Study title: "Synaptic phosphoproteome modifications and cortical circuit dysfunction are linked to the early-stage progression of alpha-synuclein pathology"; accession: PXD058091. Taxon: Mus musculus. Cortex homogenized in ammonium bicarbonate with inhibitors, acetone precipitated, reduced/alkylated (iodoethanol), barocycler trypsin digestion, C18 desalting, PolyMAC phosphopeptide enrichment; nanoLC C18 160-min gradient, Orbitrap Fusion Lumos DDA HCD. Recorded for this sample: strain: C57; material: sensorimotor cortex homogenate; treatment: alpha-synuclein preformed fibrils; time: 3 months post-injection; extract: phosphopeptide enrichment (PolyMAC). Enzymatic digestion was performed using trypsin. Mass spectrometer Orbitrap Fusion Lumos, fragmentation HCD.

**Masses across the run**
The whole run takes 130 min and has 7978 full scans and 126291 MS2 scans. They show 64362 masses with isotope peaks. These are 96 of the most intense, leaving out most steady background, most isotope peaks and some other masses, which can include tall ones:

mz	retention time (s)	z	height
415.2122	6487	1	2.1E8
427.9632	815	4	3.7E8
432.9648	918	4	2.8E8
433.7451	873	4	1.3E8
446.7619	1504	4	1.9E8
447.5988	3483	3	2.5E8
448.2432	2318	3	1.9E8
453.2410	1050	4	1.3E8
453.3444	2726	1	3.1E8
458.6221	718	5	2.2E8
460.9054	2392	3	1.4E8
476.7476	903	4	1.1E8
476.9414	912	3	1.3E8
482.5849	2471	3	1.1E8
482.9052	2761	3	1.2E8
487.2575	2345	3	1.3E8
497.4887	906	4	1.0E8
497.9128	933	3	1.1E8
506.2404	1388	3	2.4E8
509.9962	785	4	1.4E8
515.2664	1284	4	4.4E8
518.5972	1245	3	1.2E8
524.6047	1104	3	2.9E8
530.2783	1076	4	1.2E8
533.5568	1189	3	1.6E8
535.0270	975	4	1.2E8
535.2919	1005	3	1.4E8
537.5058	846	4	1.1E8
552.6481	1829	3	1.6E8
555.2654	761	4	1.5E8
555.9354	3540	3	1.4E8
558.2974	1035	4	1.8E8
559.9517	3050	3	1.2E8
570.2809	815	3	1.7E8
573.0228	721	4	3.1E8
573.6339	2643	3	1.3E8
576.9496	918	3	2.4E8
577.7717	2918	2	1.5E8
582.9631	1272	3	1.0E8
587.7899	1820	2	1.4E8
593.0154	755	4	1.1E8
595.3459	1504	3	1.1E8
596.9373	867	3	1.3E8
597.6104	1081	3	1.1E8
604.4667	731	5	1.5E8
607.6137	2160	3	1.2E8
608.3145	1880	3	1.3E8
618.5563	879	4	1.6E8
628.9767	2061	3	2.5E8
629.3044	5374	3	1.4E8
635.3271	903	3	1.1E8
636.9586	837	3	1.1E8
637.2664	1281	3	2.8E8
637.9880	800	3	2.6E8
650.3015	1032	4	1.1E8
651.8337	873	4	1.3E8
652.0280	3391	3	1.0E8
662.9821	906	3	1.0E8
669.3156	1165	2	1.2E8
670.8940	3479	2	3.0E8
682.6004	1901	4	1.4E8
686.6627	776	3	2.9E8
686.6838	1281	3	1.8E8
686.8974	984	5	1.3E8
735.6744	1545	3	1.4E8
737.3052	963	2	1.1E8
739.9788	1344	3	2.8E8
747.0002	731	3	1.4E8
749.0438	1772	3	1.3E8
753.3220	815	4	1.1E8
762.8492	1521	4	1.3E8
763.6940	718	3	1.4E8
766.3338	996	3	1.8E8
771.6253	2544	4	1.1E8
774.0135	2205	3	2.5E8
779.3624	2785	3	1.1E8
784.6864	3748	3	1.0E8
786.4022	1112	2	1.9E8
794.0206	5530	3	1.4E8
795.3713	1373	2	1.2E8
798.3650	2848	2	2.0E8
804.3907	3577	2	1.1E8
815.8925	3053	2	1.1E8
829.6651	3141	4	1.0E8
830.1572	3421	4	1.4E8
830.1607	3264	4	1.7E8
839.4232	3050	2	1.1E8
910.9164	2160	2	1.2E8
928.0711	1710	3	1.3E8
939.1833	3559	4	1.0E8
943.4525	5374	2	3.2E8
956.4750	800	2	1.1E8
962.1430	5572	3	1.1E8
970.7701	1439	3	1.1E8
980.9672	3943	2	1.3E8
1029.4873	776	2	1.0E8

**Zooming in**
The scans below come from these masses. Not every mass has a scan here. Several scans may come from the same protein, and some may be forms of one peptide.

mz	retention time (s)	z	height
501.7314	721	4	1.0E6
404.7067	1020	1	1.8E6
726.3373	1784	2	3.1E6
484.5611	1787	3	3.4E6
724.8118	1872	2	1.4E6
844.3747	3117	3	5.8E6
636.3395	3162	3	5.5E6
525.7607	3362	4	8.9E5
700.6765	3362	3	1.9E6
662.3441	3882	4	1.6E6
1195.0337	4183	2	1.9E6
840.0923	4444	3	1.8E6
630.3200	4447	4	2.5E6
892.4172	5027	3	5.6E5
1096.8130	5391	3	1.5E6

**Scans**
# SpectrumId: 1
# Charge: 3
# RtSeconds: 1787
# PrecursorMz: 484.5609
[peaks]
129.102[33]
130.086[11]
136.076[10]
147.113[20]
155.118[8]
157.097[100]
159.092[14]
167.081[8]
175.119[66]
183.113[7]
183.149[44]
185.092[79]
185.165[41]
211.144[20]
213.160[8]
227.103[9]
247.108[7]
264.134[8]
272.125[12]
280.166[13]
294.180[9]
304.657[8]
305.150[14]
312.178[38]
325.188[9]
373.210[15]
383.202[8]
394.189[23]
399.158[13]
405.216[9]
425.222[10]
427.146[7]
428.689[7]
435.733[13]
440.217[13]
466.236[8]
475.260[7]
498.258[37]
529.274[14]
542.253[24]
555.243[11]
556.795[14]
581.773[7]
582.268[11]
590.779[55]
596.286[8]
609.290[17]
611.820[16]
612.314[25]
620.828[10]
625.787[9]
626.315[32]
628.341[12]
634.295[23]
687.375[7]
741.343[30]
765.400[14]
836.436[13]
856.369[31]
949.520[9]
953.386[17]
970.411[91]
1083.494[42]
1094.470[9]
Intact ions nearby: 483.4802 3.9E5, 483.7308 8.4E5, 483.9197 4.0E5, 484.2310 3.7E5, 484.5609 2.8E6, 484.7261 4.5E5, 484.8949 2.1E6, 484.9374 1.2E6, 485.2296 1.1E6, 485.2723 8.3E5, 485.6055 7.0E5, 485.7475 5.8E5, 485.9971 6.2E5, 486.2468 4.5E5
First choice: SPSPLNDDQWHR
Assignment confidence: high
Source protein: Contactin-associated protein-like 2 (Cntnap2, Q9CPW0)
Ion assignments: 157.097: a2+, 159.092: W immonium, 167.081: b2-H2O+, 175.119: y1+, 183.149: int(PL-CO), 185.092: b2+, 211.144: int(PL), 272.125: b3+, 305.150: y4-NH3++, 312.178: y2+, 325.188: int(PLN), 394.189: y9+++, 428.689: y6++, 440.217: int(PLND), 498.258: y3+, 542.253: y8++, 555.243: int(PLNDD), 581.773: y9-H2O++, 582.268: y9-NH3++, 590.779: y9++, 609.290: y4-NH3+, 625.787: y10-NH3++, 626.315: y4+, 634.295: y10++, 741.343: y5+, 856.369: y6+, 953.386: y7-NH3+, 970.411: y7+, 1083.494: y8+
Likely interfering peptide: VIQYLAHVASSHK/3 at m/z 484.94, with 147.113: y1+, 213.160: b2+, 529.274: y5+, 628.341: y6+, 765.400: y7+, 836.436: y8+, 949.520: y9+

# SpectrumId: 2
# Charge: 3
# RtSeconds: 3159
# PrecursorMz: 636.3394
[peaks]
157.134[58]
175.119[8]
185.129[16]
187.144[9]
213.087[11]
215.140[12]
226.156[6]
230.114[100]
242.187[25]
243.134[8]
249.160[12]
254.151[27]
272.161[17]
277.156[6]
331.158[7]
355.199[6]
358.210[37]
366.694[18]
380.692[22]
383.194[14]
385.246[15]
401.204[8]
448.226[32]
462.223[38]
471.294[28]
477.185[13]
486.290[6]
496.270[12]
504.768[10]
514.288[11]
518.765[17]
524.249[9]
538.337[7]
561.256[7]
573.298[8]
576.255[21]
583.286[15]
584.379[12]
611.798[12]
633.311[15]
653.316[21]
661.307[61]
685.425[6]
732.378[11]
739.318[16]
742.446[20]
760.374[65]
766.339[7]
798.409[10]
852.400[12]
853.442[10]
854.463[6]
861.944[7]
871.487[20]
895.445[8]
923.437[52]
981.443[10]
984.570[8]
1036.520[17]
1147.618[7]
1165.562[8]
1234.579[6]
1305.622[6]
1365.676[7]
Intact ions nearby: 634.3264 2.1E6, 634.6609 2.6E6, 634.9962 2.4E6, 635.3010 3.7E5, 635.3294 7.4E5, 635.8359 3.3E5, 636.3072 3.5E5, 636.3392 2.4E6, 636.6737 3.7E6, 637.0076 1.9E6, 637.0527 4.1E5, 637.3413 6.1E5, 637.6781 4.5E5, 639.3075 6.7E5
First choice: SAMRAVAALLT[+79.9663]NPEVRK
Assignment confidence: low
Source protein: Cullin-associated NEDD8-dissociated protein 2 (Cand2, Q6ZQ73), if the peptide is right
Ion assignments: 462.223: y7++, 518.765: y8++, 583.286: b11++, 854.463: b9-NH3+, 871.487: b9+, 923.437: y7+, 984.570: b10+, 1036.520: y8+

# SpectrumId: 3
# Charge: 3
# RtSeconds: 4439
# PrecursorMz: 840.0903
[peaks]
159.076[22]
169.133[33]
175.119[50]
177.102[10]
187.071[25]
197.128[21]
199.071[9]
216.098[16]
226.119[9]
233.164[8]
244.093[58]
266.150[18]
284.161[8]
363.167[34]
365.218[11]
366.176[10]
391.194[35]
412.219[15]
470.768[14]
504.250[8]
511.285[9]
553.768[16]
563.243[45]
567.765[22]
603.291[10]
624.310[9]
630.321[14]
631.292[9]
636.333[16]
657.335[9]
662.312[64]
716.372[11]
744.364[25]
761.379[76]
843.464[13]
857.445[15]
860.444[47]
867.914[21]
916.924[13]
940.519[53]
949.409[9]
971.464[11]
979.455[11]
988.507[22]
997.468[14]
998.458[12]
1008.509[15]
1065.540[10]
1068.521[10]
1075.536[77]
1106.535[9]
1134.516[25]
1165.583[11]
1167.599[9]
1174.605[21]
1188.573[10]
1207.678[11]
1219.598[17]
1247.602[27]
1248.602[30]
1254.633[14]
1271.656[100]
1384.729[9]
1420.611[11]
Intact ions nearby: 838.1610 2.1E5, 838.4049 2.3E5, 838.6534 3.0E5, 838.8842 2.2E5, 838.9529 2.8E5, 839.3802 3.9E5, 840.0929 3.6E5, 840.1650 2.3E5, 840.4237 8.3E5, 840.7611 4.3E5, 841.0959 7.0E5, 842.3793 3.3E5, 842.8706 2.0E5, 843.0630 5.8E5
First choice: DAGFLSYKDHLPVSQVVVGDTDR
Assignment confidence: high
Source protein: Contactin-associated protein-like 2 (Cntnap2, Q9CPW0)
Ion assignments: 159.076: a2+, 169.133: int(PV-CO), 175.119: y1+, 187.071: b2+, 197.128: int(PV), 216.098: a3+, 244.093: b3+, 266.150: int(PVS-H2O), 284.161: int(PVS), 366.176: int(DHL), 391.194: y3+, 412.219: int(PVSQ), 504.250: b5+, 511.285: int(PVSQV), 563.243: y5+, 567.765: b10++, 624.310: b11++, 636.333: y12++, 662.312: y6+, 761.379: y7+, 860.444: y8+, 979.455: b9-H2O+, 988.507: y9+, 997.468: b9+, 1075.536: y10+, 1106.535: b21-NH3++, 1134.516: b10+, 1174.605: y11+, 1247.602: b11+, 1248.602: b11+ 13C, 1254.633: y12-NH3+, 1271.656: y12+, 1384.729: y13+

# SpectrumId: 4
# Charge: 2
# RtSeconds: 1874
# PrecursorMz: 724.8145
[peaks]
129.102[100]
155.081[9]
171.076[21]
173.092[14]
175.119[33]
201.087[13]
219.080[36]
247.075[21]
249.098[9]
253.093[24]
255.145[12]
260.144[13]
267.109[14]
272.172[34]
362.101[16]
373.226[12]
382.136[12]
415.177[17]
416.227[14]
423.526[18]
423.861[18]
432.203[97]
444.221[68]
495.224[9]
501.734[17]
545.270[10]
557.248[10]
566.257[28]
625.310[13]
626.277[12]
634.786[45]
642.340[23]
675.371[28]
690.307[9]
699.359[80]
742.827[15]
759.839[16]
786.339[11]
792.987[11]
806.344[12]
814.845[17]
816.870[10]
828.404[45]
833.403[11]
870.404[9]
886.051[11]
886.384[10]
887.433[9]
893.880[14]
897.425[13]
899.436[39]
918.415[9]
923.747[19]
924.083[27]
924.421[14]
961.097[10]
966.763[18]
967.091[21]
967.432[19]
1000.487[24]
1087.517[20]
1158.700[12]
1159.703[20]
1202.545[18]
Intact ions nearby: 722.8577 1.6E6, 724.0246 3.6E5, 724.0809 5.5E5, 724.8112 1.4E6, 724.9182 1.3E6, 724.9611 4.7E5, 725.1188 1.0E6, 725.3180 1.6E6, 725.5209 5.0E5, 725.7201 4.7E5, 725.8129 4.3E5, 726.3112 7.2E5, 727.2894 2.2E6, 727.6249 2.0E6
First choice: DMDSTAEGPIPC[+57.0215]R
Assignment confidence: high
Source protein: Disks large-associated protein 4 (Dlgap4, B1AZP2)
Ion assignments: 175.119: y1+, 219.080: a2+, 247.075: b2+, 362.101: b3+, 415.177: y3-NH3+, 432.203: y3+, 625.310: y5-NH3+, 642.340: y5+, 699.359: y6+, 828.404: y7+, 899.436: y8+, 1000.487: y9+, 1087.517: y10+, 1202.545: y11+

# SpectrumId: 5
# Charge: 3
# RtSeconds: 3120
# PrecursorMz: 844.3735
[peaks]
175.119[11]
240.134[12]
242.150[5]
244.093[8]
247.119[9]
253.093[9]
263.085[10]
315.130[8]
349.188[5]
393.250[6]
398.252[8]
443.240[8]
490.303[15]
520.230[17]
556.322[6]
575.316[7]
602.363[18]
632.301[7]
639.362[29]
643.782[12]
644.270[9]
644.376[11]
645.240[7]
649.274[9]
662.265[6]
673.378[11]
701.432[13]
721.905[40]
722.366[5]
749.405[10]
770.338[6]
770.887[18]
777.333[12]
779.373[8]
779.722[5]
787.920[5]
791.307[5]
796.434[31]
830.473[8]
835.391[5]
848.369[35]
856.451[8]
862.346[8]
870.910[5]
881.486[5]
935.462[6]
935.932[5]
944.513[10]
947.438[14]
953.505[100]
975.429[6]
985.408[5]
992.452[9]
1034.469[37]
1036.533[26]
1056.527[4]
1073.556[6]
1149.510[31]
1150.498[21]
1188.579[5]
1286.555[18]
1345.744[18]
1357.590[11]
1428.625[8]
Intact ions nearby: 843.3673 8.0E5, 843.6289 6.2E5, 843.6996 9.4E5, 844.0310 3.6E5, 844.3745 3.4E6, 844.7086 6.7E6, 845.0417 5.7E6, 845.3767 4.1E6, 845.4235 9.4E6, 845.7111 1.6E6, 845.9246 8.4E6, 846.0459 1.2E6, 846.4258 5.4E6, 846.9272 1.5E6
First choice: C[+39.9949]FEKNEAIQAAHDSVAQEGQC[+57.0215]R
Assignment confidence: medium
Source protein: Ubiquitin carboxyl-terminal hydrolase isozyme L1 (Uchl1, Q9R0P9), if the peptide is right
Ion assignments: 175.119: y1+, 263.085: a2+, 315.130: int(NEA), 520.230: y4+, 643.782: y11++, 645.240: b5-NH3+, 649.274: y5+, 662.265: b5+, 770.338: y14-NH3++, 777.333: y6+, 791.307: b6+, 835.391: y15++, 848.369: y7+, 862.346: b7+, 870.910: y16++, 947.438: y8+, 975.429: b8+, 992.452: y18++, 1034.469: y9+, 1286.555: y11+, 1357.590: y12+, 1428.625: y13+

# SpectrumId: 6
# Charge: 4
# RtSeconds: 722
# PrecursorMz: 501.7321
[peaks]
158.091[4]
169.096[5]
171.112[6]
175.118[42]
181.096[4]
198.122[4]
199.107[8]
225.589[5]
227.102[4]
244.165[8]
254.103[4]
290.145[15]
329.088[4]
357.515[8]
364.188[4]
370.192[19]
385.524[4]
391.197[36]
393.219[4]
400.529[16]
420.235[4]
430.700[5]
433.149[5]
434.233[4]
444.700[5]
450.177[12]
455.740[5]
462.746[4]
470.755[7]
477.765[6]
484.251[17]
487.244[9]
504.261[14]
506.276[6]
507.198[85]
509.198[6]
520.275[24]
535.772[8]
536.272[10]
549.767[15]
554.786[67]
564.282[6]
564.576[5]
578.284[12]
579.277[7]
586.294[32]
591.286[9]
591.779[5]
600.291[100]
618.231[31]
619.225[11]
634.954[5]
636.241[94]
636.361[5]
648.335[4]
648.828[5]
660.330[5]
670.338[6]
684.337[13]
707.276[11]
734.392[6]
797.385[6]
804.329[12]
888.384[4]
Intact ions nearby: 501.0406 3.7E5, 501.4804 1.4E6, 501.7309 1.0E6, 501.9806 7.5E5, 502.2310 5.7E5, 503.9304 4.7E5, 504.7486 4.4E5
First choice: TPLHERPHAC[+57.0215]PAEGC[+57.0215]DR as its M+1 isotope
Assignment confidence: high
Source protein: Early growth response protein 3 (Egr3, P43300)
Ion assignments: 158.091: y1-NH3+, 169.096: int(PA), 171.112: a2+, 175.118: y1+, 181.096: b2-H2O+, 199.107: b2+, 225.589: y3++, 254.103: y4++, 290.145: y2+, 400.529: b10+++, 433.149: y3-NH3+, 450.177: y3+, 507.198: y4+, 509.198: y9-H2O++, 520.275: b9++, 564.576: y14+++, 578.284: b5+, 591.286: b10-H2O++, 591.779: b10-NH3++, 600.291: b10++, 618.231: y5-H2O+, 636.241: y5+, 684.337: b12++, 707.276: y6+, 734.392: b6+, 804.329: y7+

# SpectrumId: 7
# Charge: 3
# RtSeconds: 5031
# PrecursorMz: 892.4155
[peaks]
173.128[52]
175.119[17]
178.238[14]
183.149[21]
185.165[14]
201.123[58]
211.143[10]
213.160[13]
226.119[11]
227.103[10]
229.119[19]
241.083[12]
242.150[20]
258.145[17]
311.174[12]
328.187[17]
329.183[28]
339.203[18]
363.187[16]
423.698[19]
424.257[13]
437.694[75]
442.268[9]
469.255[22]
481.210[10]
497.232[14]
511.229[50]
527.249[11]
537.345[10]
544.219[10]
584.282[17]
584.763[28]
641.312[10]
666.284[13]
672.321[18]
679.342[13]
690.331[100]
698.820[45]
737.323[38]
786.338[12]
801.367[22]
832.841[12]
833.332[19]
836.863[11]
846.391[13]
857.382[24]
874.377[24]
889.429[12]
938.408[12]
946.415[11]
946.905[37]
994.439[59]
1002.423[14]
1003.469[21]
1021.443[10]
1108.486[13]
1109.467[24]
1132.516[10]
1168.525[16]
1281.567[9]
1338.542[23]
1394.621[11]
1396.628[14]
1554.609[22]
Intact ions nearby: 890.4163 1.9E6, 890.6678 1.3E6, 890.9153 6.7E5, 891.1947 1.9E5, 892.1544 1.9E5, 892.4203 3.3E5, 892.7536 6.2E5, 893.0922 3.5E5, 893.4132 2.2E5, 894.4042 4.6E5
First choice: unassigned

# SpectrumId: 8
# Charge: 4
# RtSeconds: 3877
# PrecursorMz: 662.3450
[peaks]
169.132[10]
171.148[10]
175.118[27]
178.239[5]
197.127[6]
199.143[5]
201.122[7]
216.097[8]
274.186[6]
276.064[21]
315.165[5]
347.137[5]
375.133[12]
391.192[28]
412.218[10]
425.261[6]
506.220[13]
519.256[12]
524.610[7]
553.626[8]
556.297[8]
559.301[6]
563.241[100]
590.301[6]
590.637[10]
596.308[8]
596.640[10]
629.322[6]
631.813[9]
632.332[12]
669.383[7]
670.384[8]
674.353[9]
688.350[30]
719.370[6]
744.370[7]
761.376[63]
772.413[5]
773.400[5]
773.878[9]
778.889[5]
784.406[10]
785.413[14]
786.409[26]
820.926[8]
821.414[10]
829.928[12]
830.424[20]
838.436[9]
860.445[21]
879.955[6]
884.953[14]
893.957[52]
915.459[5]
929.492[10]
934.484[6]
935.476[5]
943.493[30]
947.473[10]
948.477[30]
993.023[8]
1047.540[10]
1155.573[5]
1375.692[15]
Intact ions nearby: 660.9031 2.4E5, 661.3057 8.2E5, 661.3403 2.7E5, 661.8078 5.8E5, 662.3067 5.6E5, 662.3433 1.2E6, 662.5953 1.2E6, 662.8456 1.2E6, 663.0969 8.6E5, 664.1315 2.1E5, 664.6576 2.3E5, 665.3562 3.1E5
Relative to scan 3, this peptide measures about 128.10 Da heavier. Shared peaks include that scan's y1+, y3+, y5+, y7+ and y8+. Moved by the same mass, divided by the ion's charge: that scan's b2+ to 315.165 (b3+ here), b10++ to 631.813 (b11++ here), b11+ to 1375.692 (b12+ here), b11++ to 688.350 (b12++ here).
First choice: KDAGFLSYKDHLPVSQVVVGDTDR
Assignment confidence: high
Source protein: Contactin-associated protein-like 2 (Cntnap2, Q9CPW0)
Ion assignments: 169.132: int(PV-CO), 171.148: int(VV-CO), 175.118: y1+, 197.127: int(PV), 199.143: int(VV), 201.122: int(LS), 216.097: int(SQ), 315.165: b3+, 391.192: y3+, 412.218: int(PVSQ), 506.220: y4+, 519.256: b5+, 524.610: b14+++, 553.626: b15+++, 563.241: y5+, 596.308: b16+++, 596.640: b16+++ 13C, 629.322: b17+++, 631.813: b11++, 632.332: b6+, 688.350: b12++, 719.370: b7+, 761.376: y7+, 786.409: b14++, 820.926: b15-H2O++, 821.414: b15-NH3++, 829.928: b15++, 830.424: b15++ 13C, 860.445: y8+, 884.953: b16-H2O++, 893.957: b16++, 934.484: b17-H2O++, 943.493: b17++, 993.023: b18++, 1375.692: b12+
Likely interfering peptide: C[+57.0215]DVYDIMHLR/2 at m/z 661.31, with 276.064: b2+, 375.133: b3+, 425.261: y3+, 556.297: y4+, 669.383: y5+, 784.406: y6+, 947.473: y7+

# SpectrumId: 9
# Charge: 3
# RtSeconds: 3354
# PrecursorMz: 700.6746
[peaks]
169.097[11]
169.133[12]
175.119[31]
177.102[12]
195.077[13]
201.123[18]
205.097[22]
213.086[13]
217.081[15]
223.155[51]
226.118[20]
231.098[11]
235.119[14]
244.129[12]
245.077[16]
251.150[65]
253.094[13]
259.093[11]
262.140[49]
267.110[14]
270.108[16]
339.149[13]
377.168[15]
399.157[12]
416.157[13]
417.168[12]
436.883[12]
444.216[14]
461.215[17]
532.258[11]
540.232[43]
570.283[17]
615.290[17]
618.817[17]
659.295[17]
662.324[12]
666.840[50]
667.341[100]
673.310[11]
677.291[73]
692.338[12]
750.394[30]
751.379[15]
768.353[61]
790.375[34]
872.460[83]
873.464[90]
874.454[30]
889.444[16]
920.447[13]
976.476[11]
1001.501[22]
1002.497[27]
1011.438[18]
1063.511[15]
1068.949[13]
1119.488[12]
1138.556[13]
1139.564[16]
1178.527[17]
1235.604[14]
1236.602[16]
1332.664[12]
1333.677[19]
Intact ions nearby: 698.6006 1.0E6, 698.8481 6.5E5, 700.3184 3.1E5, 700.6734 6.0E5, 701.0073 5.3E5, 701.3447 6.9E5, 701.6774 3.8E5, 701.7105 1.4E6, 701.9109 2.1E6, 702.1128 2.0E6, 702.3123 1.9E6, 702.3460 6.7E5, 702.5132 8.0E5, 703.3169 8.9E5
First choice: HLSDSLDPPHEPLFAGPDR
Assignment confidence: high
Source protein: Disks large-associated protein 4 (Dlgap4, B1AZP2)
Ion assignments: 175.119: y1+, 223.155: a2+, 226.118: int(AGP), 251.150: b2+, 270.108: int(GPD), 444.216: y4+, 461.215: int(PPHE), 540.232: b5+, 662.324: y6+, 666.840: y12++, 768.353: b7+, 872.460: y8+, 873.464: y8+ 13C, 1001.501: y9+, 1002.497: y9+ 13C, 1138.556: y10+, 1139.564: y10+ 13C, 1235.604: y11+, 1236.602: y11+ 13C, 1332.664: y12+, 1333.677: y12+ 13C

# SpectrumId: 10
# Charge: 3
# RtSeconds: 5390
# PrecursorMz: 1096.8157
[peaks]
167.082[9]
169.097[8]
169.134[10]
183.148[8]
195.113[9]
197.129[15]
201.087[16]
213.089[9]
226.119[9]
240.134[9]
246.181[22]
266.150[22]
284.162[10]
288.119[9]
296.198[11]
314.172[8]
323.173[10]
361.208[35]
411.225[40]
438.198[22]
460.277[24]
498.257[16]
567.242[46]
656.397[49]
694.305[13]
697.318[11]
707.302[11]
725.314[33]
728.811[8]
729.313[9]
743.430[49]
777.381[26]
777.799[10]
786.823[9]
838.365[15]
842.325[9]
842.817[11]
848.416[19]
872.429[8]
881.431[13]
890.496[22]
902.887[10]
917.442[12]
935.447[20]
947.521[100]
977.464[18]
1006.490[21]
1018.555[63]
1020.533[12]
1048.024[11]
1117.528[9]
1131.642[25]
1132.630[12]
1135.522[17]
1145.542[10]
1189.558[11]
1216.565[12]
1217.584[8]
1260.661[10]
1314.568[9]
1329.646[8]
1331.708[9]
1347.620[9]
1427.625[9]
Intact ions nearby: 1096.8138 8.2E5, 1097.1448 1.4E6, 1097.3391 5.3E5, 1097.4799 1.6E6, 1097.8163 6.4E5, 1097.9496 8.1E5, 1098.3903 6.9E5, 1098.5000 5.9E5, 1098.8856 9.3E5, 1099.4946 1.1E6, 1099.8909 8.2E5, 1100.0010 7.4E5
First choice: SAPPAGDEPLAETES[+79.9663]ES[+79.9663]EAELAGFSPVVDVK
Assignment confidence: medium
Competing matches: SAPPAGDEPLAET[+79.9663]ESES[+79.9663]EAELAGFSPVVDVK, very low; SAPPAGDEPLAET[+79.9663]ES[+79.9663]ESEAELAGFSPVVDVK, very low
Source protein: Reticulophagy regulator 2 (Retreg2, Q6NS82)
Ion assignments for the first candidate: 169.097: int(AP), 169.134: int(PV-CO), 195.113: int(PP), 197.129: int(PV), 201.087: int(AE), 226.119: int(PAG), 246.181: y2+, 266.150: int(APP), 284.162: int(SPV), 296.198: int(PVV), 314.172: int(LAE), 323.173: int(PPAG), 361.208: y3+, 411.225: int(EPLA), 438.198: int(PPAGD), 460.277: y4+, 567.242: int(PPAGDE), 656.397: y6+, 697.318: a8+, 707.302: b8-H2O+, 725.314: b8+, 743.430: y7+, 890.496: y8+, 917.442: b10-H2O+, 935.447: b10+, 947.521: y9+, 1006.490: b11+, 1018.555: y10+, 1131.642: y11+, 1135.522: b12+, 1331.708: y13+

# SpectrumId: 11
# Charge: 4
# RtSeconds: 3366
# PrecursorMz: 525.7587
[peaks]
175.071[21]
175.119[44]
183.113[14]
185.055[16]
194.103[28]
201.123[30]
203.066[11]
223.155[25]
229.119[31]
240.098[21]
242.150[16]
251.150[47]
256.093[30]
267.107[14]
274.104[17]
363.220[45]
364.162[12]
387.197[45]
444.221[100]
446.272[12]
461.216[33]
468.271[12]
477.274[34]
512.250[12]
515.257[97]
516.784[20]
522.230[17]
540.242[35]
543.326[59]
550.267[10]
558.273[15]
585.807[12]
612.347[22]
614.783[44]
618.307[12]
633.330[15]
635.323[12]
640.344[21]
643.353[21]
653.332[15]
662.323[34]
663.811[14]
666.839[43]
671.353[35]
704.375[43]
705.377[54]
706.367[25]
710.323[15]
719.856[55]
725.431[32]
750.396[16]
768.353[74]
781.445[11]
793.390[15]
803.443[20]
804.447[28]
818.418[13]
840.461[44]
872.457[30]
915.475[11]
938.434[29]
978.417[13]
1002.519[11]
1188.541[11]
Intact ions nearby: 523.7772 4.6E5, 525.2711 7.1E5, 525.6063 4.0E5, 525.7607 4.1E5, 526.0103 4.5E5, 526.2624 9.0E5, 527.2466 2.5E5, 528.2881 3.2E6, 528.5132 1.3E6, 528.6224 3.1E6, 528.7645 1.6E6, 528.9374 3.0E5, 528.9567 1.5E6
Same neutral mass as scan 9, in a different charge state and at about the same time. The peaks in common include scan 9's b2+, b5+, b7+, y1+, y4+, y6+, y8+ and y12++.
First choice: HLSDSLDPPHEPLFAGPDR
Assignment confidence: high
Source protein: Disks large-associated protein 4 (Dlgap4, B1AZP2)
Ion assignments: 175.071: int(SD-CO), 175.119: y1+, 183.113: int(LS-H2O), 185.055: int(SD-H2O), 194.103: y3++, 201.123: int(LS), 203.066: int(SD), 223.155: a2+, 229.119: int(LD), 251.150: b2+, 267.107: int(HE), 364.162: int(PHE), 387.197: y3+, 444.221: y4+, 461.216: int(PPHE), 512.250: a5+, 515.257: y5+, 522.230: b5-H2O+, 540.242: b5+, 550.267: b10++, 614.783: b11++, 618.307: y11++, 653.332: b6+, 662.323: y6+, 666.839: y12++, 671.353: int(PPHEPL), 719.856: b13++, 768.353: b7+, 793.390: b14++, 872.457: y8+

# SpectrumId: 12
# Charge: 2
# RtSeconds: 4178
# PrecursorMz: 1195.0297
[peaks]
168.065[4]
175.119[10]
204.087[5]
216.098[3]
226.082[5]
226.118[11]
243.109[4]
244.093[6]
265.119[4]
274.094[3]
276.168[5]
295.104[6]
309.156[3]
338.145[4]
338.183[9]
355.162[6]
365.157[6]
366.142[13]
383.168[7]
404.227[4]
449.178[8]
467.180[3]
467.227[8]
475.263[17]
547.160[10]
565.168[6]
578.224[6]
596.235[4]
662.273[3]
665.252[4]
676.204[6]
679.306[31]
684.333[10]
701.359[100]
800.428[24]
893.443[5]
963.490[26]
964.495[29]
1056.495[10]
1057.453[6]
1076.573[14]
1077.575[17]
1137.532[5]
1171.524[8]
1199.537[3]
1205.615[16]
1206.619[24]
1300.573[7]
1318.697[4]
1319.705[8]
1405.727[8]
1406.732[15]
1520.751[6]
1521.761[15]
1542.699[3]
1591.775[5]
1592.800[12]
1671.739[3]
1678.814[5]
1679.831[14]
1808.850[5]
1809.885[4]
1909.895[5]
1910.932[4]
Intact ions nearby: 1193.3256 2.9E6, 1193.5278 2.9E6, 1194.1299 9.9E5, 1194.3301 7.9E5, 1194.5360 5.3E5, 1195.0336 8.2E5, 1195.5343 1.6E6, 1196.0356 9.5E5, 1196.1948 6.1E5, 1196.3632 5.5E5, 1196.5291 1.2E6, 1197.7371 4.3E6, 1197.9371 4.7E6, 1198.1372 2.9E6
First choice: QNS[+79.9663]ATESADSIEIYVPEAQTR
Assignment confidence: medium
Competing matches: QNSAT[+79.9663]ESADSIEIYVPEAQTR, very low
Source protein: Disks large-associated protein 4 (Dlgap4, B1AZP2)
Ion assignments for the first candidate: 175.119: y1+, 226.082: b2-NH3+, 243.109: b2+, 276.168: y2+, 383.168: b4-H3PO4+, 404.227: y3+, 475.263: y4+, 565.168: b5-NH3+, 684.333: y6-NH3+, 701.359: y6+, 800.428: y7+, 963.490: y8+, 964.495: y8+ 13C, 1076.573: y9+, 1077.575: y9+ 13C, 1205.615: y10+, 1318.697: y11+, 1405.727: y12+, 1520.751: y13+, 1591.775: y14+, 1678.814: y15+

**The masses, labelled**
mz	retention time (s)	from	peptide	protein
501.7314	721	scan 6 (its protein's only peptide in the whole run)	TPLHERPHAC[+57.0215]PAEGC[+57.0215]DR as its M+1 isotope	Egr3 (rests on one peptide)
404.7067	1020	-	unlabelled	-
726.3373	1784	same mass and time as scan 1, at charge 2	SPSPLNDDQWHR	Cntnap2
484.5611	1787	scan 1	SPSPLNDDQWHR	Cntnap2
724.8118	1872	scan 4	DMDSTAEGPIPC[+57.0215]R	Dlgap4
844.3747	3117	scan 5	C[+39.9949]FEKNEAIQAAHDSVAQEGQC[+57.0215]R (uncertain)	Uchl1, if the peptide is right
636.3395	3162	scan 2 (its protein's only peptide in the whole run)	SAMRAVAALLT[+79.9663]NPEVRK (uncertain)	Cand2, if the peptide is right (rests on one peptide)
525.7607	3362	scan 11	HLSDSLDPPHEPLFAGPDR	Dlgap4
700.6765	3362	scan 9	HLSDSLDPPHEPLFAGPDR	Dlgap4
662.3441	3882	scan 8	KDAGFLSYKDHLPVSQVVVGDTDR	Cntnap2
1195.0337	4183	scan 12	QNS[+79.9663]ATESADSIEIYVPEAQTR (site uncertain)	Dlgap4
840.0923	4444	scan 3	DAGFLSYKDHLPVSQVVVGDTDR	Cntnap2
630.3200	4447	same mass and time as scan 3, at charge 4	DAGFLSYKDHLPVSQVVVGDTDR	Cntnap2
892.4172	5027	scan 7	unlabelled	-
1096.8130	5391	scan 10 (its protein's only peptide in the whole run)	SAPPAGDEPLAETES[+79.9663]ES[+79.9663]EAELAGFSPVVDVK (site uncertain)	Retreg2 (rests on one peptide)

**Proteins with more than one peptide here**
- Scans 1, 3 and 8: 3 peptides of Contactin-associated protein-like 2 (Cntnap2, Q9CPW0). These scans cover residues 754-777 and 873-884 of its 1332 residues.
- Scans 4, 9, 11 and 12: 3 peptides of Disks large-associated protein 4 (Dlgap4, B1AZP2). These scans cover residues 11-29, 349-361 and 971-991 of its 992 residues.